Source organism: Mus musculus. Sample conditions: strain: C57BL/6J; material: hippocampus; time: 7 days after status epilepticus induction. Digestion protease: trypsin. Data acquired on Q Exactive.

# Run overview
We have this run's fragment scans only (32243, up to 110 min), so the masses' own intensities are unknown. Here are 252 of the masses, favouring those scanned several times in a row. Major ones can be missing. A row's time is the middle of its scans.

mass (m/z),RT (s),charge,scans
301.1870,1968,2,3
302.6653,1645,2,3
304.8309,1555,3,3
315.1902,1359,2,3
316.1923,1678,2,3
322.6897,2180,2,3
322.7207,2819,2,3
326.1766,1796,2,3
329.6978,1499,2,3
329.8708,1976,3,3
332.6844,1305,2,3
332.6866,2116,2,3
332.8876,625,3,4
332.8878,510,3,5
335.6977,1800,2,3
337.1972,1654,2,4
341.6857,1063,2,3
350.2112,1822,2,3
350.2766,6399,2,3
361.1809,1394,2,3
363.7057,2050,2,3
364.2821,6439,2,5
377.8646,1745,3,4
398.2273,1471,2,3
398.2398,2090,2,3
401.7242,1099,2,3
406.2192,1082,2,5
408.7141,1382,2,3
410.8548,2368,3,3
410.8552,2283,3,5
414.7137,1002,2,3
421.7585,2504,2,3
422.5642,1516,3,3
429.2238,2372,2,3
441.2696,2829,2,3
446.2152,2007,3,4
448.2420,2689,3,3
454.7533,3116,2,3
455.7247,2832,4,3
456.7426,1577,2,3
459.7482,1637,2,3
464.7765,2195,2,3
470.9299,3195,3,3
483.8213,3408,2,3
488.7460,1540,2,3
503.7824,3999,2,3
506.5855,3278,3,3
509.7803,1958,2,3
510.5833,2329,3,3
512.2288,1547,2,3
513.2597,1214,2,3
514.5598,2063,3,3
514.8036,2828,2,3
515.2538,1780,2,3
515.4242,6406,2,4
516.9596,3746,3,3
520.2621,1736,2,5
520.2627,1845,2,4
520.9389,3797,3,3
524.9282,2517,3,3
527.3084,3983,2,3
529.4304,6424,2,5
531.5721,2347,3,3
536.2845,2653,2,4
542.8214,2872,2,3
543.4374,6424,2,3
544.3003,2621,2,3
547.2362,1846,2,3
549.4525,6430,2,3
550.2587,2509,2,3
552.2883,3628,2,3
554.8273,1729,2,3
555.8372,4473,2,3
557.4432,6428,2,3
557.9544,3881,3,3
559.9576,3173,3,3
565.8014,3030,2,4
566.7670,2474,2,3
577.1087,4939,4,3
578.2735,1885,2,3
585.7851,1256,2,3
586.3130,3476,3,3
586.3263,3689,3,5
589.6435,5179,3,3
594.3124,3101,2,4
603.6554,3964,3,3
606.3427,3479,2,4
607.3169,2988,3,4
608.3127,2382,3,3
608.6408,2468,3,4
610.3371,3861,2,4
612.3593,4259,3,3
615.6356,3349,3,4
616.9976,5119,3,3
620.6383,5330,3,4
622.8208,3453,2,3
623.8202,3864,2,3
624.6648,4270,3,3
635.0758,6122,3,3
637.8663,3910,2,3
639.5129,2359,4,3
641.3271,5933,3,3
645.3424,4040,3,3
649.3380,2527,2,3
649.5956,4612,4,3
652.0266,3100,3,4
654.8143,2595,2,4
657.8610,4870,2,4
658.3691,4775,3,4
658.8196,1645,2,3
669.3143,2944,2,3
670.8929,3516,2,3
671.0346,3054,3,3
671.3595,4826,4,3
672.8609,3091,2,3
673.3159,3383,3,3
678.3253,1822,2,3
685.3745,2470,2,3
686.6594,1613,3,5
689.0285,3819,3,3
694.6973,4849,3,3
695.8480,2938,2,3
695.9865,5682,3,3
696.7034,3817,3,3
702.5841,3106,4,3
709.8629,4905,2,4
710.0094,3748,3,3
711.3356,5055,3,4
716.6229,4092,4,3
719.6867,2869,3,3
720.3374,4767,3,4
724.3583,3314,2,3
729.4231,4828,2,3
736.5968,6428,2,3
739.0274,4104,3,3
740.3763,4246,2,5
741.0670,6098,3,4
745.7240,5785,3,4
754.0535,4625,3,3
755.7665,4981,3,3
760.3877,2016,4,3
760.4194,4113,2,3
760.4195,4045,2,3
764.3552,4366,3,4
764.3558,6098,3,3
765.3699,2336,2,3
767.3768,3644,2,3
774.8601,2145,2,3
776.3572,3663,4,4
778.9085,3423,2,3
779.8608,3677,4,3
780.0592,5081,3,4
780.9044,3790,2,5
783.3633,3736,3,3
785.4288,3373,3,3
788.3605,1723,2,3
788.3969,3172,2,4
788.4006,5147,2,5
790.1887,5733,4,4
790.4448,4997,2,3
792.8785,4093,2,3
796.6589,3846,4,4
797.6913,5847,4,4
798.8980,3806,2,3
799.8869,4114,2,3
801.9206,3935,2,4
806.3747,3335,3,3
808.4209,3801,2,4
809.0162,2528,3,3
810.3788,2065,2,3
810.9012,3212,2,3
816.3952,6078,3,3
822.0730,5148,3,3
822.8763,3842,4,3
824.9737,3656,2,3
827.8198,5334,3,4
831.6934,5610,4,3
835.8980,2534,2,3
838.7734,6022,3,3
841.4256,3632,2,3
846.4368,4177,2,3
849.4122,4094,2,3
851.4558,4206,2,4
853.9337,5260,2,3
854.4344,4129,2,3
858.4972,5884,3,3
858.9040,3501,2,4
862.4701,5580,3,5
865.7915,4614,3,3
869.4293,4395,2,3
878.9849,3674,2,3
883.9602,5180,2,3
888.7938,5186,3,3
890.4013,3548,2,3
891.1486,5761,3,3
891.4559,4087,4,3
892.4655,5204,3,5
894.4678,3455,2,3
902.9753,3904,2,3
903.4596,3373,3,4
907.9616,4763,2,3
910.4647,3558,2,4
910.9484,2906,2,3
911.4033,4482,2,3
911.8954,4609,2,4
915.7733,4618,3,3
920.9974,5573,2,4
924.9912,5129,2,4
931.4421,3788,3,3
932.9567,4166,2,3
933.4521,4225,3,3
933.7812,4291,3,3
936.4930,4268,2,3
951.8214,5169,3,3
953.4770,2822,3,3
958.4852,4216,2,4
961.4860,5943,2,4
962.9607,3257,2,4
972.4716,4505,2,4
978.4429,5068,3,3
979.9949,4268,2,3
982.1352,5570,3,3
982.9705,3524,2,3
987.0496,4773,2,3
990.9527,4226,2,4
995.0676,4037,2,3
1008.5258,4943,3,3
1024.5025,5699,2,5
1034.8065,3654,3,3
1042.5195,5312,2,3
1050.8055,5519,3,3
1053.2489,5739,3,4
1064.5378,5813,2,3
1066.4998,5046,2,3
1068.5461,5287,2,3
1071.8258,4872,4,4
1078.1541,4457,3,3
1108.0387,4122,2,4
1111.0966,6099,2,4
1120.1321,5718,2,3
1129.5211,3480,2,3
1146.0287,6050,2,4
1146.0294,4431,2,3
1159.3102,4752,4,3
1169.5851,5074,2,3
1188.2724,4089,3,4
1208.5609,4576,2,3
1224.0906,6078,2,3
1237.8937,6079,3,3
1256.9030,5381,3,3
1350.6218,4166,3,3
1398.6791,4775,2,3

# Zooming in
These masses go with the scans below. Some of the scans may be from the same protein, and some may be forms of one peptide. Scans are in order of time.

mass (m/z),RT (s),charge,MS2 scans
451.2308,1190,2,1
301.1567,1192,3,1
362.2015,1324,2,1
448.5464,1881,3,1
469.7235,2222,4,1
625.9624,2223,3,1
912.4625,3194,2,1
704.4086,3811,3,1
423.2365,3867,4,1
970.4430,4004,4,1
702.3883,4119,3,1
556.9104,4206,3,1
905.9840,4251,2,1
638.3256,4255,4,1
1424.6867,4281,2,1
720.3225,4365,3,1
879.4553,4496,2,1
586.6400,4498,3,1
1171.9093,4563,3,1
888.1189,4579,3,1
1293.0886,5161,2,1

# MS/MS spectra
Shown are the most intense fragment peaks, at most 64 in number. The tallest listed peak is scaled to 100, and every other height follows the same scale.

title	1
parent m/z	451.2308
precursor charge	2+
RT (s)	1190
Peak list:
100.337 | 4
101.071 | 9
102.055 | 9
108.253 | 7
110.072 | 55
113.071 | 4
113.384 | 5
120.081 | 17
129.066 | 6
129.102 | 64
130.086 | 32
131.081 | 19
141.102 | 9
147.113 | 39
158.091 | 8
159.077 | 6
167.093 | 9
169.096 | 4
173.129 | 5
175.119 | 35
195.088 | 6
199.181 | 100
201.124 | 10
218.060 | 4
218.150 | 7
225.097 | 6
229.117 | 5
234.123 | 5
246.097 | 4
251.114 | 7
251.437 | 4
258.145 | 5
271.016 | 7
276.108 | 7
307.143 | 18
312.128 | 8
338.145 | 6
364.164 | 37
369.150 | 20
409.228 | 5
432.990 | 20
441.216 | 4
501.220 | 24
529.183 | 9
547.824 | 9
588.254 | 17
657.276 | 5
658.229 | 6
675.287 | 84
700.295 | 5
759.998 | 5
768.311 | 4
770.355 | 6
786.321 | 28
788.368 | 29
Assigned peaks: 147.113 y(1) | 307.143 y(2) | 364.164 y(3) | 501.220 y(4) | 251.114 y(4)²⁺ | 588.254 y(5) | 675.287 y(6) | 338.145 y(6)²⁺ | 788.368 y(7) | 129.102 y(1)-H2O | 130.086 y(1)-NH3 | 657.276 y(6)-H2O | 770.355 y(7)-H2O | 199.181 a(2) | 167.093 int HG-CO | 173.129 int IS-CO | 195.088 int HG | 201.124 int IS | 218.060 int GC(cam) | 225.097 int SH | 312.128 int SSH | 369.150 int SSHG | 110.072 imm(H)
Ranked matches:
#1 IISSHGC(cam)K, very strong, 99%
Protein: Sodium/potassium-transporting ATPase subunit alpha-2 (Atp1a2, Q6PIE5)

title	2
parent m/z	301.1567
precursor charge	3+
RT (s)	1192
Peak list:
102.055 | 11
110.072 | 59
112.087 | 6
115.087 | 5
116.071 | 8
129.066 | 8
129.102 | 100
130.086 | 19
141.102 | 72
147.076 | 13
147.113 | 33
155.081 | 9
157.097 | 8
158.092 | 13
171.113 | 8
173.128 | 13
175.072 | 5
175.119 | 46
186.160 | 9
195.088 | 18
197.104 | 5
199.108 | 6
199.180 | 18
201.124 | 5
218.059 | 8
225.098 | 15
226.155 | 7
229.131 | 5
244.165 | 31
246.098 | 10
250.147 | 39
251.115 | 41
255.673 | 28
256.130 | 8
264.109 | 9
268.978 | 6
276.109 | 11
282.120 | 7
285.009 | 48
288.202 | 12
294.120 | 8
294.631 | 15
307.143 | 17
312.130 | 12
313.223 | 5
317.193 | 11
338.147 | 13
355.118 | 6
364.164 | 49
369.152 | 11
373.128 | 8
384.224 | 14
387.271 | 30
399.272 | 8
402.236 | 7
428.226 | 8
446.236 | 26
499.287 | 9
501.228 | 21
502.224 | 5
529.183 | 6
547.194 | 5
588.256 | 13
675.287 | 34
The same neutral mass as scan 1, in a different charge state and at about the same time. The peaks in common include scan 1's y(1), y(2), y(3), y(4), y(4)²⁺, y(5), y(6) and y(6)²⁺.
Assigned peaks: 147.113 y(1) | 307.143 y(2) | 364.164 y(3) | 501.228 y(4) | 251.115 y(4)²⁺ | 588.256 y(5) | 294.631 y(5)²⁺ | 675.287 y(6) | 338.147 y(6)²⁺ | 129.102 y(1)-H2O | 130.086 y(1)-NH3 | 199.180 a(2) | 264.109 int SHG-H2O | 282.120 int SHG | 294.120 int SSH-H2O | 312.130 int SSH | 355.118 int HGC(cam) | 369.152 int SSHG | 110.072 imm(H)
Ranked matches:
#1 IISSHGC(cam)K, very strong, 99%
Protein: Sodium/potassium-transporting ATPase subunit alpha-2 (Atp1a2, Q6PIE5)

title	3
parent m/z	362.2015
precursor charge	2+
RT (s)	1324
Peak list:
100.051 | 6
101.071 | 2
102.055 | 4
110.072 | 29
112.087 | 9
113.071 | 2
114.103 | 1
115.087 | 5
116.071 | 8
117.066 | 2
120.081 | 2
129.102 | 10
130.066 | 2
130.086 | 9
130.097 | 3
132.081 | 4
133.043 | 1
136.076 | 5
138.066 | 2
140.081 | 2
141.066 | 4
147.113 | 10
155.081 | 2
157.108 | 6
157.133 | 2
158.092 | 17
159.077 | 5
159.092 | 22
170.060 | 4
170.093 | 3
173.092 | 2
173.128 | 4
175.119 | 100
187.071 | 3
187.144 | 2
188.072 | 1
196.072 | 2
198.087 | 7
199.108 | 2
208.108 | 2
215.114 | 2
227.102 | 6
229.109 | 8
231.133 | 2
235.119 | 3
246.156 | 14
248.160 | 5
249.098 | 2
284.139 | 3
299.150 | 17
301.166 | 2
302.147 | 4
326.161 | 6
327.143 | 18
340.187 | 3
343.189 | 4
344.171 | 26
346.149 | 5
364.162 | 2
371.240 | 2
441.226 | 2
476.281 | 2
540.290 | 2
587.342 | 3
Assigned peaks: -
Ranked matches: unassigned

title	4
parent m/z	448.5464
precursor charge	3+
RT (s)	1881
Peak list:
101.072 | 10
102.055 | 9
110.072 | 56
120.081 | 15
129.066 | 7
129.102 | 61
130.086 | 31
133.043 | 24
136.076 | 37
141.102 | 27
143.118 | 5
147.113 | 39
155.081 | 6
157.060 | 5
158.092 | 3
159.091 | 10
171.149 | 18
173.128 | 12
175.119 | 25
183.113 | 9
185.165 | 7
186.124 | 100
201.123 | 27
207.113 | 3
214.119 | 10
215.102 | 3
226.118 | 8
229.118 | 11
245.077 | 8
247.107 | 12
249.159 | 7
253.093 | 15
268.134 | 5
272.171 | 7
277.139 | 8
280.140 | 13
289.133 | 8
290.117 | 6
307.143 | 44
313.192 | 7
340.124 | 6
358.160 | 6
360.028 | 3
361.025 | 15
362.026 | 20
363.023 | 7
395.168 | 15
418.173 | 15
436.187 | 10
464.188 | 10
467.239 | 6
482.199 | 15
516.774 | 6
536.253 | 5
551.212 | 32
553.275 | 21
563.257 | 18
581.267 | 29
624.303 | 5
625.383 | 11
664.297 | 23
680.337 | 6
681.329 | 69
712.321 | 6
Assigned peaks: 147.113 y(1) | 307.143 y(2) | 436.187 y(3) | 268.134 y(4)²⁺ | 186.124 b(2) | 129.102 y(1)-H2O | 130.086 y(1)-NH3 | 289.133 y(2)-H2O | 290.117 y(2)-NH3 | 418.173 y(3)-H2O | 102.055 imm(E) | 133.043 imm(C(cam)) | 136.076 imm(Y)
Ranked matches:
#1 KGYLEMSVEC(cam)K, strong, 90%
Protein: Remodeling and spacing factor 1 (Rsf1, E9PWW9)

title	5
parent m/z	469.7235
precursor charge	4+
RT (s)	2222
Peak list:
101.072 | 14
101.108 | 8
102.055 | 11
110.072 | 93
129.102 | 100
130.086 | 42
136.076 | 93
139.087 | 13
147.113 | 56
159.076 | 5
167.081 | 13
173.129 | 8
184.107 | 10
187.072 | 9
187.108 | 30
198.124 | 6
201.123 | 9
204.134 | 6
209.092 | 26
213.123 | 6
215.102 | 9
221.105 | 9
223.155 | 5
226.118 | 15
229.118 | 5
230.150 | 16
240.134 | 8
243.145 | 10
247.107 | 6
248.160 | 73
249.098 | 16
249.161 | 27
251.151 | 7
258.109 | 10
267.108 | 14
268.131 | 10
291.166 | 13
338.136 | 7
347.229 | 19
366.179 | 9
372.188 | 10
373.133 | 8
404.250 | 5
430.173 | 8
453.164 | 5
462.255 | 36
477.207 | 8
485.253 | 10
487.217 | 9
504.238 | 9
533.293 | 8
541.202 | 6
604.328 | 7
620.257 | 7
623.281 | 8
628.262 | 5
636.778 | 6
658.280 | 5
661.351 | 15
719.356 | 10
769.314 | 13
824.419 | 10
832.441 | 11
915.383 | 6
Assigned peaks: 147.113 y(1) | 248.160 y(2) | 347.229 y(3) | 462.255 y(4) | 533.293 y(5) | 604.328 y(6) | 719.356 y(7) | 832.441 y(8) | 485.253 y(9)²⁺ | 243.145 b(2) | 372.188 b(3) | 487.217 b(4) | 636.778 b(10)²⁺ | 129.102 y(1)-H2O | 130.086 y(1)-NH3 | 230.150 y(2)-H2O | 226.118 b(2)-NH3 | 628.262 b(10)-NH3²⁺ | 159.076 int DA-CO | 173.129 int VT-CO | 187.072 int DA | 187.108 int DV-CO | 201.123 int VT | 215.102 int DV | 223.155 int HL-CO | 229.118 int LD | 249.098 int EH-H2O | 251.151 int HL | 258.109 int DAA | 267.108 int EH | 366.179 int HLD | 373.133 int EDQ | 430.173 int YEH | 101.072 imm(Q) | 101.108 imm(K) | 102.055 imm(E) | 110.072 imm(H) | 136.076 imm(Y)
Ranked matches:
#1 NKEDQYEHLDAADVTK, very strong, 99%
Protein: Heat shock 70 kDa protein 4 (Hspa4, Q61316)
Likely co-fragmented peptide: LYEQLSGK, 2+, precursor 469.25. Ions: 204.134 y(2) | 291.166 y(3) | 404.250 y(4) | 661.351 y(6) | 824.419 y(7)

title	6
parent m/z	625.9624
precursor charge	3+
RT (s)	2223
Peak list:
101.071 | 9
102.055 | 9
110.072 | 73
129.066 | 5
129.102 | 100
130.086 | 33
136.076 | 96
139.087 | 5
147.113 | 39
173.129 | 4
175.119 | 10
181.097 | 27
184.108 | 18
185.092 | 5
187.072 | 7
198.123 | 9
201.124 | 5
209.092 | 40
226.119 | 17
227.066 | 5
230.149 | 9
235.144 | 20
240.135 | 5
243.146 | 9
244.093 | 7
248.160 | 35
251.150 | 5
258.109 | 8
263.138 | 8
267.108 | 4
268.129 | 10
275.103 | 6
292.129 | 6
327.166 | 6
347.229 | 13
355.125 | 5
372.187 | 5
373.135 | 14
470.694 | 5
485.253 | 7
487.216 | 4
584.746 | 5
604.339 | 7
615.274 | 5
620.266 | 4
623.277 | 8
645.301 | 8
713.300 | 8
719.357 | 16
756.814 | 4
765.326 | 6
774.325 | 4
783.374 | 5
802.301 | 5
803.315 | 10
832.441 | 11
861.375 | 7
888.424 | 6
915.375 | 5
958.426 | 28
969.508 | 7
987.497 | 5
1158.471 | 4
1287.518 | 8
The same neutral mass as scan 5, at another charge and at about the same time. Recurring here: that scan's b(3), b(4), y(1), y(2), y(3), y(7), y(8) and y(9)²⁺.
Assigned peaks: 147.113 y(1) | 248.160 y(2) | 347.229 y(3) | 719.357 y(7) | 832.441 y(8) | 969.508 y(9) | 485.253 y(9)²⁺ | 243.146 b(2) | 372.187 b(3) | 487.216 b(4) | 615.274 b(5) | 765.326 b(13)²⁺ | 129.102 y(1)-H2O | 130.086 y(1)-NH3 | 230.149 y(2)-H2O | 226.119 b(2)-NH3 | 756.814 b(13)-NH3²⁺ | 173.129 int VT-CO | 187.072 int DA | 201.124 int VT | 244.093 int DQ | 251.150 int HL | 258.109 int DAA | 267.108 int EH | 292.129 int QY | 355.125 int EDQ-H2O | 373.135 int EDQ | 101.071 imm(Q) | 102.055 imm(E) | 110.072 imm(H) | 136.076 imm(Y)
Ranked matches:
#1 NKEDQYEHLDAADVTK, very strong, 99%
Protein: Heat shock 70 kDa protein 4 (Hspa4, Q61316)

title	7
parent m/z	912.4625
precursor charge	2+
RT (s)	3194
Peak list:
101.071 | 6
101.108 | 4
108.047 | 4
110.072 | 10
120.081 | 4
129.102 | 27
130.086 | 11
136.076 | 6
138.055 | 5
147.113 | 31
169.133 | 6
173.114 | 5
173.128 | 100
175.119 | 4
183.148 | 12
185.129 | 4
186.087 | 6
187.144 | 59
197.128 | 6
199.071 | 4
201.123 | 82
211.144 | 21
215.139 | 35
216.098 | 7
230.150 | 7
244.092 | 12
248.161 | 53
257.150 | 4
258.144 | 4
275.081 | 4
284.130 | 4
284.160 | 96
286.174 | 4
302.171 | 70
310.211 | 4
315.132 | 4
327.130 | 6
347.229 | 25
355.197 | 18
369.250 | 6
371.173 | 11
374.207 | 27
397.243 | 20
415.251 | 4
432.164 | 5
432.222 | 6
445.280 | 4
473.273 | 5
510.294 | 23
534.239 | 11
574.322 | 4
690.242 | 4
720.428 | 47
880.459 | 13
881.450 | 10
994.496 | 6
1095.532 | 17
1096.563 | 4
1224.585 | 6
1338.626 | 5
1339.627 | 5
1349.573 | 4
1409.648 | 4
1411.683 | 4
Assigned peaks: -
Ranked matches: none found

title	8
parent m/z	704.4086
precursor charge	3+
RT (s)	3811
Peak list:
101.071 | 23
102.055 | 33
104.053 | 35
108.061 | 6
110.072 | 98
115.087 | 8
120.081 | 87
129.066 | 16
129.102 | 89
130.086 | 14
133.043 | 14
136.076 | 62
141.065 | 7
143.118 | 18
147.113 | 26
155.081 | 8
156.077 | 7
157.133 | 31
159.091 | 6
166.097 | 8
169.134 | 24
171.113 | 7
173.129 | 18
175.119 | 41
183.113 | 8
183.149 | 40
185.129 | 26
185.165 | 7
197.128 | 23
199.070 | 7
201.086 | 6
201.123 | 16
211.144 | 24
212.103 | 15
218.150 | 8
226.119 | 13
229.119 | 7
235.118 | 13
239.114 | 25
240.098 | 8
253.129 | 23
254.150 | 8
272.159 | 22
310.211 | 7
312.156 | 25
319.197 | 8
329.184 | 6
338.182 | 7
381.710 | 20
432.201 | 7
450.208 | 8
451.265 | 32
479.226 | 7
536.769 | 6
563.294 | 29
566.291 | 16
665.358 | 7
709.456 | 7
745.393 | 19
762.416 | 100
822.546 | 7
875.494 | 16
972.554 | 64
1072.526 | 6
Assigned peaks: 175.119 y(1) | 338.182 y(2) | 451.265 y(3) | 566.291 y(4) | 665.358 y(5) | 762.416 y(6) | 381.710 y(6)²⁺ | 875.494 y(7) | 972.554 y(8) | 185.129 b(2) | 272.159 b(3) | 709.456 b(7) | 822.546 b(8) | 745.393 y(6)-NH3 | 254.150 b(3)-H2O | 157.133 a(2) | 310.211 int PVI | 312.156 int PVD | 102.055 imm(E) | 136.076 imm(Y)
Ranked matches:
#1 IASIKPVISETPLPVDLYR, very strong, 99%
Protein: Teneurin-2 (Tenm2, Q9WTS5)

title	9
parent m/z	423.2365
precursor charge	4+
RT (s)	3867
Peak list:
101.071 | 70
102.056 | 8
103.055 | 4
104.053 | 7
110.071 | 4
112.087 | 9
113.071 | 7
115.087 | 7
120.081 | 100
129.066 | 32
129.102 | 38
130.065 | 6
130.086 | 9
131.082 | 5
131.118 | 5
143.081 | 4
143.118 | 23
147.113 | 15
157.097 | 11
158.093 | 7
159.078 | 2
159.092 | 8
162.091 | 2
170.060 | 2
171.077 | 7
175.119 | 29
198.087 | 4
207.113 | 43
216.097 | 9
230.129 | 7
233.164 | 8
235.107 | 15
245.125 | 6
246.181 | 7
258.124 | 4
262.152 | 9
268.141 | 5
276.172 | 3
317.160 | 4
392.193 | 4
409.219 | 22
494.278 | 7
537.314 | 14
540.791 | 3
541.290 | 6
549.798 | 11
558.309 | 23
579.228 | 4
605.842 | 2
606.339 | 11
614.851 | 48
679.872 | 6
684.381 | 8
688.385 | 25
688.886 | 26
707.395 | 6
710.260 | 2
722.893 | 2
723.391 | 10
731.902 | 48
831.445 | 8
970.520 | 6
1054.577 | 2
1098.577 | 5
Assigned peaks: 175.119 y(1) | 262.152 y(2) | 409.219 y(3) | 537.314 y(4) | 684.381 y(5) | 831.445 y(6) | 494.278 y(7)²⁺ | 558.309 y(8)²⁺ | 614.851 y(9)²⁺ | 688.385 y(10)²⁺ | 731.902 y(11)²⁺ | 157.097 b(2) | 158.093 y(1)-NH3 | 245.125 y(2)-NH3 | 392.193 y(3)-NH3 | 970.520 y(7)-NH3 | 1098.577 y(8)-NH3 | 549.798 y(8)-NH3²⁺ | 605.842 y(9)-H2O²⁺ | 606.339 y(9)-NH3²⁺ | 679.872 y(10)-NH3²⁺ | 722.893 y(11)-H2O²⁺ | 723.391 y(11)-NH3²⁺ | 129.102 a(2) | 129.066 int GA | 131.082 int AS-CO | 159.078 int AS | 198.087 int GAS-H2O | 207.113 int SF-CO | 216.097 int GAS | 235.107 int SF | 276.172 int FK | 101.071 imm(Q) | 112.087 imm(R-NH3) | 120.081 imm(F) | 688.886 y(10)²⁺+i
Ranked matches:
#1 VGASFLQRFFKFSR, very strong, 99%
Protein: Aspartate aminotransferase, mitochondrial (Got2, P05202)

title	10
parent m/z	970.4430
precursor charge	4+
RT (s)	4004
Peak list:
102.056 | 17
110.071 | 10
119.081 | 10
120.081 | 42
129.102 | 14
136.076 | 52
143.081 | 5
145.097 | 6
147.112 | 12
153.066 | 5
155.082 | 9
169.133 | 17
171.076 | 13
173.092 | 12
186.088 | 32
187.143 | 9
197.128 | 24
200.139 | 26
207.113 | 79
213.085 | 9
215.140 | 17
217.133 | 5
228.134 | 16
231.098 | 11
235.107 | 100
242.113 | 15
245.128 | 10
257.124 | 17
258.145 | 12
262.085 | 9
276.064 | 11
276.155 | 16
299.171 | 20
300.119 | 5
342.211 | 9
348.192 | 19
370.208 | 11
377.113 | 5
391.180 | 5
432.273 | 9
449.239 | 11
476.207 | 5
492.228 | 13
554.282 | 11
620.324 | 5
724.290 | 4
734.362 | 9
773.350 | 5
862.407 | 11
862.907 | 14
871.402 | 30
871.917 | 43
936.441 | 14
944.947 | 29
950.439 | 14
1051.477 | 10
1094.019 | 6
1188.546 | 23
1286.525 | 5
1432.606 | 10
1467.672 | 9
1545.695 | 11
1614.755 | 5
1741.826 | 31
Assigned peaks: 147.112 y(1) | 276.155 y(2) | 391.180 y(3) | 492.228 y(4) | 620.324 y(5) | 734.362 y(6) | 950.439 y(8) | 1051.477 y(9) | 1188.546 y(10) | 1432.606 y(12) | 1545.695 y(13) | 773.350 y(13)²⁺ | 1741.826 y(15) | 871.402 y(15)²⁺ | 944.947 y(16)²⁺ | 1094.019 y(19)²⁺ | 235.107 b(2) | 348.192 b(3) | 449.239 b(4) | 724.290 b(6) | 129.102 y(1)-H2O | 258.145 y(2)-H2O | 862.407 y(15)-H2O²⁺ | 862.907 y(15)-NH3²⁺ | 936.441 y(16)-NH3²⁺ | 1286.525 b(12)-H2O | 207.113 a(2) | 143.081 int AA | 145.097 int AT-CO | 155.082 int AT-H2O | 169.133 int PV-CO | 173.092 int AT | 186.088 int AN | 187.143 int IT-CO | 197.128 int PV | 200.139 int NI-CO | 213.085 int TE-H2O | 215.140 int IT | 217.133 int FP-CO | 228.134 int NI | 231.098 int TE | 245.128 int FP | 257.124 int AAN | 262.085 int TC(cam) | 276.064 int C(cam)D | 299.171 int ANI | 370.208 int AANI | 377.113 int TC(cam)D | 554.282 int PVLED | 102.056 imm(E) | 110.071 imm(H) | 120.081 imm(F) | 136.076 imm(Y)
Ranked matches:
#1 AYITC(cam)DSFSSATESTAANIFPVLEDHTSENKTDEK, very strong, 99%
Protein: Reticulon-4 (Rtn4, Q99P72)

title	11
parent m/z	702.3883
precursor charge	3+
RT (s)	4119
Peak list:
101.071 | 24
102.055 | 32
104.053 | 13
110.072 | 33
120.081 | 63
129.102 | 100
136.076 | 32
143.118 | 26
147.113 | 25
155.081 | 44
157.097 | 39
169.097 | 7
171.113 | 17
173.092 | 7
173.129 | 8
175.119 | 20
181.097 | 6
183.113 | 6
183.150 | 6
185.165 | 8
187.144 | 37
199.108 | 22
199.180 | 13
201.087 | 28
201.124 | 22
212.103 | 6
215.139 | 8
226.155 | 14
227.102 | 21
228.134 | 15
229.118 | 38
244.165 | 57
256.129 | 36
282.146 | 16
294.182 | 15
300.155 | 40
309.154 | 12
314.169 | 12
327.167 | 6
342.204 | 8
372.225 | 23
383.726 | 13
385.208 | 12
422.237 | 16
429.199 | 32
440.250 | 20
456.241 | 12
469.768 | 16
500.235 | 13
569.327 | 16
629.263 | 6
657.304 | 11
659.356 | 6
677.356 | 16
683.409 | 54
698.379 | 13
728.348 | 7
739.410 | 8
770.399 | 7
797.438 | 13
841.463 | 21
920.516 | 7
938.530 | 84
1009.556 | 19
Assigned peaks: 147.113 y(1) | 244.165 y(2) | 372.225 y(4) | 683.409 y(7) | 342.204 y(7)²⁺ | 938.530 y(10) | 469.768 y(10)²⁺ | 1009.556 y(11) | 157.097 b(2) | 385.208 b(4) | 569.327 b(6) | 698.379 b(7) | 797.438 b(8) | 226.155 y(2)-H2O | 383.726 y(8)-H2O²⁺ | 920.516 y(10)-H2O | 129.102 a(2) | 256.129 int PGT | 300.155 int DLA | 314.169 int LAE | 327.167 int APGT | 429.199 int DLAE | 440.250 int PTIGA | 102.055 imm(E)
Ranked matches:
#1 GVIDLAEVEAVAPGTPTIGAPK, very strong, 99%
Protein: Myotubularin-related protein 5 (Sbf1, Q6ZPE2)

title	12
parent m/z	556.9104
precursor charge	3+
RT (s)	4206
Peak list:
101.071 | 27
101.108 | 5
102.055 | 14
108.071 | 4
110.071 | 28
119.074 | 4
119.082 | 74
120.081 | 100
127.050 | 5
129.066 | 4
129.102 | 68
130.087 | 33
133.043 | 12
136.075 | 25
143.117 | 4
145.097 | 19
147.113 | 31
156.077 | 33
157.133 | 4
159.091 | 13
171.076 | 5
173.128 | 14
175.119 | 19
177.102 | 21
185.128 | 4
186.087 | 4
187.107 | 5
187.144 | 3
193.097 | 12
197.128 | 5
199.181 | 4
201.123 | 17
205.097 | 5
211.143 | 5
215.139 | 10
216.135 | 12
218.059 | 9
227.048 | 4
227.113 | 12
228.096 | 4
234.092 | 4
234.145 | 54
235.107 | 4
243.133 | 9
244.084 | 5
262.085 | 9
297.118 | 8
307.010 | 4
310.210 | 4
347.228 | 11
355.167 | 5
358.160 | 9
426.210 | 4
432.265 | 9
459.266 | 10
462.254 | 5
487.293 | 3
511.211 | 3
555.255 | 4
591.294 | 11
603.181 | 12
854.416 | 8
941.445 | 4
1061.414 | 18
Assigned peaks: 147.113 y(1) | 234.145 y(2) | 347.228 y(3) | 462.254 y(4) | 854.416 y(8) | 941.445 y(9) | 262.085 b(2) | 129.102 y(1)-H2O | 130.087 y(1)-NH3 | 216.135 y(2)-H2O | 355.167 y(6)-NH3²⁺ | 234.092 a(2) | 101.108 imm(K) | 120.081 imm(F) | 133.043 imm(C(cam))
Ranked matches:
#1 TC(cam)GFDFSGALEDISK plus a sodium ion in place of a proton (+21.982 Da), site not determined, strong, 90%
Protein: Aspartate aminotransferase, mitochondrial (Got2, P05202)

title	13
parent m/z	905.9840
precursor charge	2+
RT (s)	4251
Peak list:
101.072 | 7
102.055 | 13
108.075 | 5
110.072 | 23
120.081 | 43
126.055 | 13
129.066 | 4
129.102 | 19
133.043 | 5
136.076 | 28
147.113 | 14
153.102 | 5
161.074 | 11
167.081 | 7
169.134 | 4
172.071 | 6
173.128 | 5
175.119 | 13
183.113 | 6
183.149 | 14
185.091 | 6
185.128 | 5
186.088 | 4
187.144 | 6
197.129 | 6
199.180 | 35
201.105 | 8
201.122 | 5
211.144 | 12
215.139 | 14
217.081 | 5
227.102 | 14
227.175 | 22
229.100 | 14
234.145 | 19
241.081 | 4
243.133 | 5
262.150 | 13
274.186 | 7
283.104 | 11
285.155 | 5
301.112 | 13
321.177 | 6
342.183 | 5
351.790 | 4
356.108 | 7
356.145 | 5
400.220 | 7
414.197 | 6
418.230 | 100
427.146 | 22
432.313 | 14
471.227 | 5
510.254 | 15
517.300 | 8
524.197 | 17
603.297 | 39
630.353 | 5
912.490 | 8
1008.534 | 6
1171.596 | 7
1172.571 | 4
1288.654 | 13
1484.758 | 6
Assigned peaks: 147.113 y(1) | 234.145 y(2) | 321.177 y(3) | 418.230 y(4) | 517.300 y(5) | 1008.534 y(10) | 1171.596 y(11) | 227.175 b(2) | 129.102 y(1)-H2O | 400.220 y(4)-H2O | 510.254 b(5)-NH3 | 199.180 a(2) | 283.104 int EGN-H2O | 285.155 int GNL | 301.112 int EGN | 414.197 int LEGN | 102.055 imm(E) | 120.081 imm(F) | 136.076 imm(Y)
Ranked matches:
#1 LLEGNLYGSLFSVPSSK, very strong, 99%
Protein: Glutamate receptor ionotropic, NMDA 2A (Grin2a, P35436)

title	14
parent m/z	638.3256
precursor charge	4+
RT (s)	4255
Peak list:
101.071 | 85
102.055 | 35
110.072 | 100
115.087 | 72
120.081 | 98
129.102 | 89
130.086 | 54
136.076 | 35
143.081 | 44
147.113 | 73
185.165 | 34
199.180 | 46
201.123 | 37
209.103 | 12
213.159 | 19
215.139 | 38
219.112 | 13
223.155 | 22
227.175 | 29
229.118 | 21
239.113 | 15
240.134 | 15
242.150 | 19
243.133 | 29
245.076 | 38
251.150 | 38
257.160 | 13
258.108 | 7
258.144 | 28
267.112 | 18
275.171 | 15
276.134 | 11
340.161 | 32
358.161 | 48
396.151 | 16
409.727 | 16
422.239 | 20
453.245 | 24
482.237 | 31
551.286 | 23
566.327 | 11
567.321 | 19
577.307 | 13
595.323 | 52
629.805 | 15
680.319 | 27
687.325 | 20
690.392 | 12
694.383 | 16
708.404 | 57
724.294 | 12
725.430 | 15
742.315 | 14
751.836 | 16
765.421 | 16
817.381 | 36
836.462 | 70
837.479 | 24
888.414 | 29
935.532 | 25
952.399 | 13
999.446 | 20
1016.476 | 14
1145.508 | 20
Assigned peaks: 147.113 y(1) | 275.171 y(2) | 422.239 y(3) | 551.286 y(4) | 680.319 y(5) | 817.381 y(6) | 888.414 y(7) | 1016.476 y(8) | 1145.508 y(9) | 629.805 y(10)²⁺ | 687.325 y(11)²⁺ | 751.836 y(12)²⁺ | 143.081 b(2) | 482.237 b(5) | 595.323 b(6) | 708.404 b(7) | 836.462 b(8) | 935.532 b(9) | 129.102 y(1)-H2O | 130.086 y(1)-NH3 | 257.160 y(2)-H2O | 258.144 y(2)-NH3 | 999.446 y(8)-NH3 | 577.307 b(6)-H2O | 690.392 b(7)-H2O | 409.727 b(8)-H2O²⁺ | 694.383 b(13)-H2O²⁺ | 115.087 a(2) | 567.321 a(6) | 185.165 int VL-CO | 199.180 int LL-CO | 201.123 int DL-CO | 209.103 int AH | 213.159 int VL | 215.139 int LE-CO | 223.155 int HL-CO | 227.175 int LL | 229.118 int DL | 239.113 int TH | 242.150 int LQ | 243.133 int LE | 245.076 int ED | 251.150 int HL | 258.108 int EQ | 276.134 int FQ | 340.161 int TTH | 358.161 int LED | 396.151 int HEE | 453.245 int TTHL | 101.071 imm(Q) | 102.055 imm(E) | 110.072 imm(H) | 120.081 imm(F)
Ranked matches:
#1 AATTHLLQVLEDLEQAHEEFQK, very strong, 99%
Protein: RasGAP-activating-like protein 1 (Rasal1, Q9Z268)

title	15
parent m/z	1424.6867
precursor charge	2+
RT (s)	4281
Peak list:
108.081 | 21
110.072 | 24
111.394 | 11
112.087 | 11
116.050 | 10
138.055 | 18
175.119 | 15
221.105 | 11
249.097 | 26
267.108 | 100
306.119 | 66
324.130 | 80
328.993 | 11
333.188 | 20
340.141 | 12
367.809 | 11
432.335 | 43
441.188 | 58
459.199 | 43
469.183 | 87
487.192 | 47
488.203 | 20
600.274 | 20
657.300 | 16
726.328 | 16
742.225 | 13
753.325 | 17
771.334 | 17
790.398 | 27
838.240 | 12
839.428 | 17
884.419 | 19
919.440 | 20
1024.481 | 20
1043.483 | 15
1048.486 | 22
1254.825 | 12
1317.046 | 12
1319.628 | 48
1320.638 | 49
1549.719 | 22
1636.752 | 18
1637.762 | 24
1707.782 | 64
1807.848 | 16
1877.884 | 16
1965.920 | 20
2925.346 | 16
Assigned peaks: 175.119 y(1) | 333.188 y(3) | 790.398 y(7) | 919.440 y(8) | 1048.486 y(9) | 1319.628 y(12) | 1549.719 y(14) | 1636.752 y(15) | 1707.782 y(16) | 1877.884 y(18) | 267.108 b(2) | 324.130 b(3) | 487.192 b(4) | 600.274 b(5) | 657.300 b(6) | 771.334 b(7) | 884.419 b(8) | 249.097 b(2)-H2O | 306.119 b(3)-H2O | 469.183 b(4)-H2O | 753.325 b(7)-H2O | 1024.481 b(10)-H2O | 110.072 imm(H) | 112.087 imm(R-NH3) | 1320.638 y(12)+i | 1637.762 y(15)+i
Ranked matches:
#1 EHGYLGNLSAVASTEGTIEETLNEASR, very strong, 99%
Protein: Reticulon-4 (Rtn4, Q99P72)

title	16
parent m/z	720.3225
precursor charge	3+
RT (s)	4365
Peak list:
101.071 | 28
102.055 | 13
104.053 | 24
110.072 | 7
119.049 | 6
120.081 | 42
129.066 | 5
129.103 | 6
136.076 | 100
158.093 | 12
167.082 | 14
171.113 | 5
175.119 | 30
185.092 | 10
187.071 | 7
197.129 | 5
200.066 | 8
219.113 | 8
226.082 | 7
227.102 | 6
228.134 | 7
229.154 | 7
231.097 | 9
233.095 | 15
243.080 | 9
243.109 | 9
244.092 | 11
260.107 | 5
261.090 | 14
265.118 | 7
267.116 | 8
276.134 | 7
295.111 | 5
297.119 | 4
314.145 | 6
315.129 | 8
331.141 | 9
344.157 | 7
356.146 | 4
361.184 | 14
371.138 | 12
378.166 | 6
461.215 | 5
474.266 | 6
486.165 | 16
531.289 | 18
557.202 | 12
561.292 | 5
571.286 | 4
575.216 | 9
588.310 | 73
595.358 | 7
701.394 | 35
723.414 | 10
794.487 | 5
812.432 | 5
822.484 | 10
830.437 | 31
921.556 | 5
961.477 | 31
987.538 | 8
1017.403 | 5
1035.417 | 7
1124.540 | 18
Assigned peaks: 175.119 y(1) | 361.184 y(3) | 474.266 y(4) | 531.289 y(5) | 588.310 y(6) | 701.394 y(7) | 830.437 y(8) | 961.477 y(9) | 1124.540 y(10) | 261.090 b(2) | 575.216 b(5) | 1035.417 b(9) | 158.093 y(1)-NH3 | 344.157 y(3)-NH3 | 571.286 y(6)-NH3 | 812.432 y(8)-H2O | 243.080 b(2)-H2O | 371.138 b(3)-H2O | 486.165 b(4)-H2O | 557.202 b(5)-H2O | 1017.403 b(9)-H2O | 102.055 a(1) | 233.095 a(2) | 171.113 int LG | 187.071 int DA | 219.113 int AF | 228.134 int LGG | 243.109 int QN | 244.092 int QD | 260.107 int MQ | 267.116 int YM-CO | 276.134 int FQ | 295.111 int YM | 314.145 int QNA | 315.129 int QDA | 461.215 int AFQN | 101.071 imm(Q) | 104.053 imm(M) | 120.081 imm(F) | 136.076 imm(Y)
Ranked matches:
#1 EMQDAFQNAYMELGGLGER, very strong, 99%
Protein: Sodium/potassium-transporting ATPase subunit alpha-2 (Atp1a2, Q6PIE5)
Likely co-fragmented peptide: RPLIDQVVQTALSETQDPEEVSVTVK, 4+, precursor 721.13. Ions: 595.358 b(5) | 723.414 b(6) | 822.484 b(7) | 921.556 b(8) | 987.538 y(9)

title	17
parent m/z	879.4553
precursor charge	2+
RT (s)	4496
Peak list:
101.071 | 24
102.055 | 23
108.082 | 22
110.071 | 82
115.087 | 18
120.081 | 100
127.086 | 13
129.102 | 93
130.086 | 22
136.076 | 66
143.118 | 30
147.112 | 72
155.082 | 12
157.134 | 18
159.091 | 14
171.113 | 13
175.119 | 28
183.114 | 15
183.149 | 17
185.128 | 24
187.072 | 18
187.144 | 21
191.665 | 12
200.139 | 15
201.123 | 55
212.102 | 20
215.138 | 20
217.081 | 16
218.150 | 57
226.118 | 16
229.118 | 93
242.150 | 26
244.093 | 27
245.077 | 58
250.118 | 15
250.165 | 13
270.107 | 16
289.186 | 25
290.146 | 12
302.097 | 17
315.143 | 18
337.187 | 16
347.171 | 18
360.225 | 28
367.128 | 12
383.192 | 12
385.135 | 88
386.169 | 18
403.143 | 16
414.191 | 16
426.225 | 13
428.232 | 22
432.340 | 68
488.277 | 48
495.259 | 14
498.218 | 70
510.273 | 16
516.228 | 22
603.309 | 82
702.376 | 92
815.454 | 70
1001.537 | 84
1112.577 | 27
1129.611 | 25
Assigned peaks: 147.112 y(1) | 218.150 y(2) | 289.186 y(3) | 360.225 y(4) | 488.277 y(5) | 603.309 y(6) | 702.376 y(7) | 815.454 y(8) | 1001.537 y(9) | 229.118 b(2) | 516.228 b(5) | 129.102 y(1)-H2O | 130.086 y(1)-NH3 | 200.139 y(2)-H2O | 1112.577 y(10)-NH3 | 498.218 b(5)-H2O | 201.123 a(2) | 187.072 int EG | 187.144 int TI-CO | 215.138 int TI | 217.081 int DE-CO | 242.150 int IQ | 244.093 int DQ | 245.077 int DE | 302.097 int DEG | 315.143 int QW | 386.169 int DQAA | 403.143 int DEGT | 101.071 imm(Q) | 102.055 imm(E) | 159.091 imm(W)
Ranked matches:
#1 LDEGTIQWIVDQAAAK, very strong, 99%
Protein: Myotubularin-related protein 5 (Sbf1, Q6ZPE2)

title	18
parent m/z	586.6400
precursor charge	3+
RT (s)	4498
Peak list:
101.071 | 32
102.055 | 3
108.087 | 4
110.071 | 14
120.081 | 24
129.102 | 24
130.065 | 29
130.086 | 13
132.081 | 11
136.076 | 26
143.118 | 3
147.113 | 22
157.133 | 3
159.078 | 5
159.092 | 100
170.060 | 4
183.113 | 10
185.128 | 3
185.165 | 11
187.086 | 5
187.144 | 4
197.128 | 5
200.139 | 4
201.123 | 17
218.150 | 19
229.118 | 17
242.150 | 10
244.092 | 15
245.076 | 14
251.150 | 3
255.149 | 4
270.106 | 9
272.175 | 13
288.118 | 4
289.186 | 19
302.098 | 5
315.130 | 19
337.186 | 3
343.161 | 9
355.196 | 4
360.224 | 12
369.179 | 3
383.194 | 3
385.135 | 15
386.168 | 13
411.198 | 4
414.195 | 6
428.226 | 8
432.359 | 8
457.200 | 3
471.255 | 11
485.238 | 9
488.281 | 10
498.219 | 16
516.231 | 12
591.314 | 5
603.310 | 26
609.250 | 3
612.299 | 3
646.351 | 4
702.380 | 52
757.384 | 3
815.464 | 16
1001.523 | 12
Same neutral mass as scan 17, in a different charge state and at about the same time. The peaks in common include that scan's y(1), y(2), y(3), y(4), y(5), y(6), y(7) and y(8).
Assigned peaks: 147.113 y(1) | 218.150 y(2) | 289.186 y(3) | 360.224 y(4) | 488.281 y(5) | 603.310 y(6) | 702.380 y(7) | 815.464 y(8) | 229.118 b(2) | 516.231 b(5) | 129.102 y(1)-H2O | 130.086 y(1)-NH3 | 200.139 y(2)-H2O | 471.255 y(5)-NH3 | 498.219 b(5)-H2O | 201.123 a(2) | 159.078 int GT | 242.150 int IQ | 244.092 int DQ | 245.076 int DE | 270.106 int EGT-H2O | 288.118 int EGT | 302.098 int DEG | 315.130 int DQA | 343.161 int VDQ | 386.168 int DQAA | 428.226 int IQW | 101.071 imm(Q) | 102.055 imm(E) | 159.092 imm(W)
Ranked matches:
#1 LDEGTIQWIVDQAAAK, very strong, 99%
Protein: Myotubularin-related protein 5 (Sbf1, Q6ZPE2)

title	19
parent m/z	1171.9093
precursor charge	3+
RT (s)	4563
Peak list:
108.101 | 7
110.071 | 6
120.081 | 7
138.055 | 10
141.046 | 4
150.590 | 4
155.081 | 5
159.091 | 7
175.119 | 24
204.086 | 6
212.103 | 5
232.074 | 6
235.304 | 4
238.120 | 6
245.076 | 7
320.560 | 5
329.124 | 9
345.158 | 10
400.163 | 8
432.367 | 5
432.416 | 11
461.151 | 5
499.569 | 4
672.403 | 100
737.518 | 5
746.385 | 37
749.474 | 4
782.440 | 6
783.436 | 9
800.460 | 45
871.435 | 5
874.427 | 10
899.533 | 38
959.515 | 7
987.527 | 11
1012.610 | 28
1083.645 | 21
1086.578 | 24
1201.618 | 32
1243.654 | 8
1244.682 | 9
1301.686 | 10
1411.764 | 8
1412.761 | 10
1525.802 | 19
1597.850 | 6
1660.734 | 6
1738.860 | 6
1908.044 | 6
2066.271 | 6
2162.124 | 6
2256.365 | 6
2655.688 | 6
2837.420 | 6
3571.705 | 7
Assigned peaks: 175.119 y(1) | 672.403 y(6) | 800.460 y(7) | 899.533 y(8) | 1012.610 y(9) | 1083.645 y(10) | 1411.764 y(13) | 1525.802 y(15) | 746.385 b(6) | 874.427 b(7) | 987.527 b(8) | 1086.578 b(9) | 1201.618 b(10) | 782.440 y(7)-H2O | 783.436 y(7)-NH3 | 120.081 b(2)-NH3²⁺ | 155.081 int GP | 212.103 int GGP | 232.074 int AC(cam) | 245.076 int DE | 329.124 int PAC(cam) | 345.158 int C(cam)AL | 400.163 int PAC(cam)A | 1412.761 y(13)+i
Ranked matches:
#1 VRDFLDQLVDVDEDEEAGGPAC(cam)ALVQPSTIVR, strong, 90%
Protein: RasGAP-activating-like protein 1 (Rasal1, Q9Z268)

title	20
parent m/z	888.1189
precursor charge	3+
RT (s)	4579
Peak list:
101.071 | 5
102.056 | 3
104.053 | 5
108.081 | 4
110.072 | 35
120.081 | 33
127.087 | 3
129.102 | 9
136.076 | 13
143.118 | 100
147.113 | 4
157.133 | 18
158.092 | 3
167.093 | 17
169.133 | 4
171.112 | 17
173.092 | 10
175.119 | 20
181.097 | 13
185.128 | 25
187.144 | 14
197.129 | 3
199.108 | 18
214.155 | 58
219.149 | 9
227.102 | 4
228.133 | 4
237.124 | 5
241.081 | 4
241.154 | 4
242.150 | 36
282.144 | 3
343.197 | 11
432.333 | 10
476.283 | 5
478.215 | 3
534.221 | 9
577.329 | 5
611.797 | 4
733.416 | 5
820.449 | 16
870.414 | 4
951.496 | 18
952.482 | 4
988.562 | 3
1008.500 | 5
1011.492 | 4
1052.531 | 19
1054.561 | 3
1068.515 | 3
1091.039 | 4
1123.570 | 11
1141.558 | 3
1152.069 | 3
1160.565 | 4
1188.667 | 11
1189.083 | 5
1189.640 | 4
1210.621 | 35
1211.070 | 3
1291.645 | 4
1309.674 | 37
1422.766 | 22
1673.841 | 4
Assigned peaks: 175.119 y(1) | 476.283 y(4) | 577.329 y(5) | 733.416 y(7) | 820.449 y(8) | 951.496 y(9) | 1052.531 y(10) | 1123.570 y(11) | 1210.621 y(12) | 1309.674 y(13) | 1422.766 y(14) | 1673.841 y(16) | 1160.565 y(22)²⁺ | 171.112 b(1) | 242.150 b(2) | 343.197 b(3) | 158.092 y(1)-NH3 | 1291.645 y(13)-H2O | 1152.069 y(22)-NH3²⁺ | 611.797 b(11)-H2O²⁺ | 143.118 a(1) | 214.155 a(2) | 173.092 int AT | 181.097 int TP-H2O | 199.108 int TP | 228.133 int LN | 534.221 int PTYGD | 104.053 imm(M) | 110.072 imm(H) | 136.076 imm(Y)
Ranked matches:
#1 (cam)-LATPTYGDLNHLVSATMSGVTTSLR, strong, 85%
Protein: Tubulin beta-3 chain (Tubb3, Q9ERD7)

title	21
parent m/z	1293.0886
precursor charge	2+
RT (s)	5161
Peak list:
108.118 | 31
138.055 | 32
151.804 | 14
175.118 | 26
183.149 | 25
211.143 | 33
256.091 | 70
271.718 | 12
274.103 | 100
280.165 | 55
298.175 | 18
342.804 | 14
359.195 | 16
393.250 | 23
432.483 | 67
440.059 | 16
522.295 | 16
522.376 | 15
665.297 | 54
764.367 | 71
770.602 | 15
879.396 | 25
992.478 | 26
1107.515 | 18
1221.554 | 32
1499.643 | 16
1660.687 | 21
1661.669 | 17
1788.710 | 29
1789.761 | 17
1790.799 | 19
Assigned peaks: 175.118 y(1) | 665.297 y(6) | 764.367 y(7) | 879.396 y(8) | 992.478 y(9) | 1107.515 y(10) | 1221.554 y(11) | 1499.643 y(13) | 1788.710 y(15) | 274.103 b(3) | 256.091 b(3)-H2O | 183.149 int LP-CO | 211.143 int LP | 280.165 int PLS-H2O | 298.175 int PLS
Ranked matches:
#1 ASDLPLSIEC(cam)FMNDIDVSGTMNR, strong, 90%
Protein: Heat shock 70 kDa protein 4 (Hspa4, Q61316)

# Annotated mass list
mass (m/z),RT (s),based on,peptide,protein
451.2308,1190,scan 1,IISSHGC(cam)K,Atp1a2
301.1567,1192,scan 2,IISSHGC(cam)K,Atp1a2
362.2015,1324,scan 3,unknown,-
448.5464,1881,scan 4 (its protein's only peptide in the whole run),KGYLEMSVEC(cam)K,Rsf1 (rests on one peptide)
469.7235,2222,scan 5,NKEDQYEHLDAADVTK,Hspa4
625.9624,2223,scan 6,NKEDQYEHLDAADVTK,Hspa4
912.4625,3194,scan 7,unknown,-
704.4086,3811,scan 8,IASIKPVISETPLPVDLYR,Tenm2
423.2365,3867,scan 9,VGASFLQRFFKFSR,Got2
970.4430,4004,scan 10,AYITC(cam)DSFSSATESTAANIFPVLEDHTSENKTDEK,Rtn4
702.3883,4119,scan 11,GVIDLAEVEAVAPGTPTIGAPK,Sbf1
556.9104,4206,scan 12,"TC(cam)GFDFSGALEDISK and a sodium ion in place of a proton (+21.982 Da), position not fixed by the fragments",Got2
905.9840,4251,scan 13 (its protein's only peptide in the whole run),LLEGNLYGSLFSVPSSK,Grin2a (rests on one peptide)
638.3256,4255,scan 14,AATTHLLQVLEDLEQAHEEFQK,Rasal1
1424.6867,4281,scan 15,EHGYLGNLSAVASTEGTIEETLNEASR,Rtn4
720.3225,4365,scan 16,EMQDAFQNAYMELGGLGER,Atp1a2
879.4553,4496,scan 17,LDEGTIQWIVDQAAAK,Sbf1
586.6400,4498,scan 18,LDEGTIQWIVDQAAAK,Sbf1
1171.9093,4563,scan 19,VRDFLDQLVDVDEDEEAGGPAC(cam)ALVQPSTIVR,Rasal1
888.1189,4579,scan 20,(cam)-LATPTYGDLNHLVSATMSGVTTSLR,Tubb3
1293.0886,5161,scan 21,ASDLPLSIEC(cam)FMNDIDVSGTMNR,Hspa4

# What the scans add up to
- Scans 1, 2 and 16: 2 peptides of Sodium/potassium-transporting ATPase subunit alpha-2 (Atp1a2, Q6PIE5). These scans cover residues 203-210 and 530-548 of its 1020 residues.
- Scans 5, 6 and 21: 2 peptides of Heat shock 70 kDa protein 4 (Hspa4, Q61316). These scans cover residues 281-303 and 719-734 of its 841 residues.
- Scans 9 and 12: 2 peptides of Aspartate aminotransferase, mitochondrial (Got2, P05202). These scans cover residues 140-153 and 186-200 of its 430 residues.
- Scans 10 and 15: 2 peptides of Reticulon-4 (Rtn4, Q99P72). These scans cover residues 232-258 and 440-474 of its 1162 residues.
- Scans 11, 17 and 18: 2 peptides of Myotubularin-related protein 5 (Sbf1, Q6ZPE2). These scans cover residues 508-523 and 1805-1826 of its 1867 residues.
- Scans 14 and 19: 2 peptides of RasGAP-activating-like protein 1 (Rasal1, Q9Z268). These scans cover residues 537-568 and 776-797 of its 799 residues.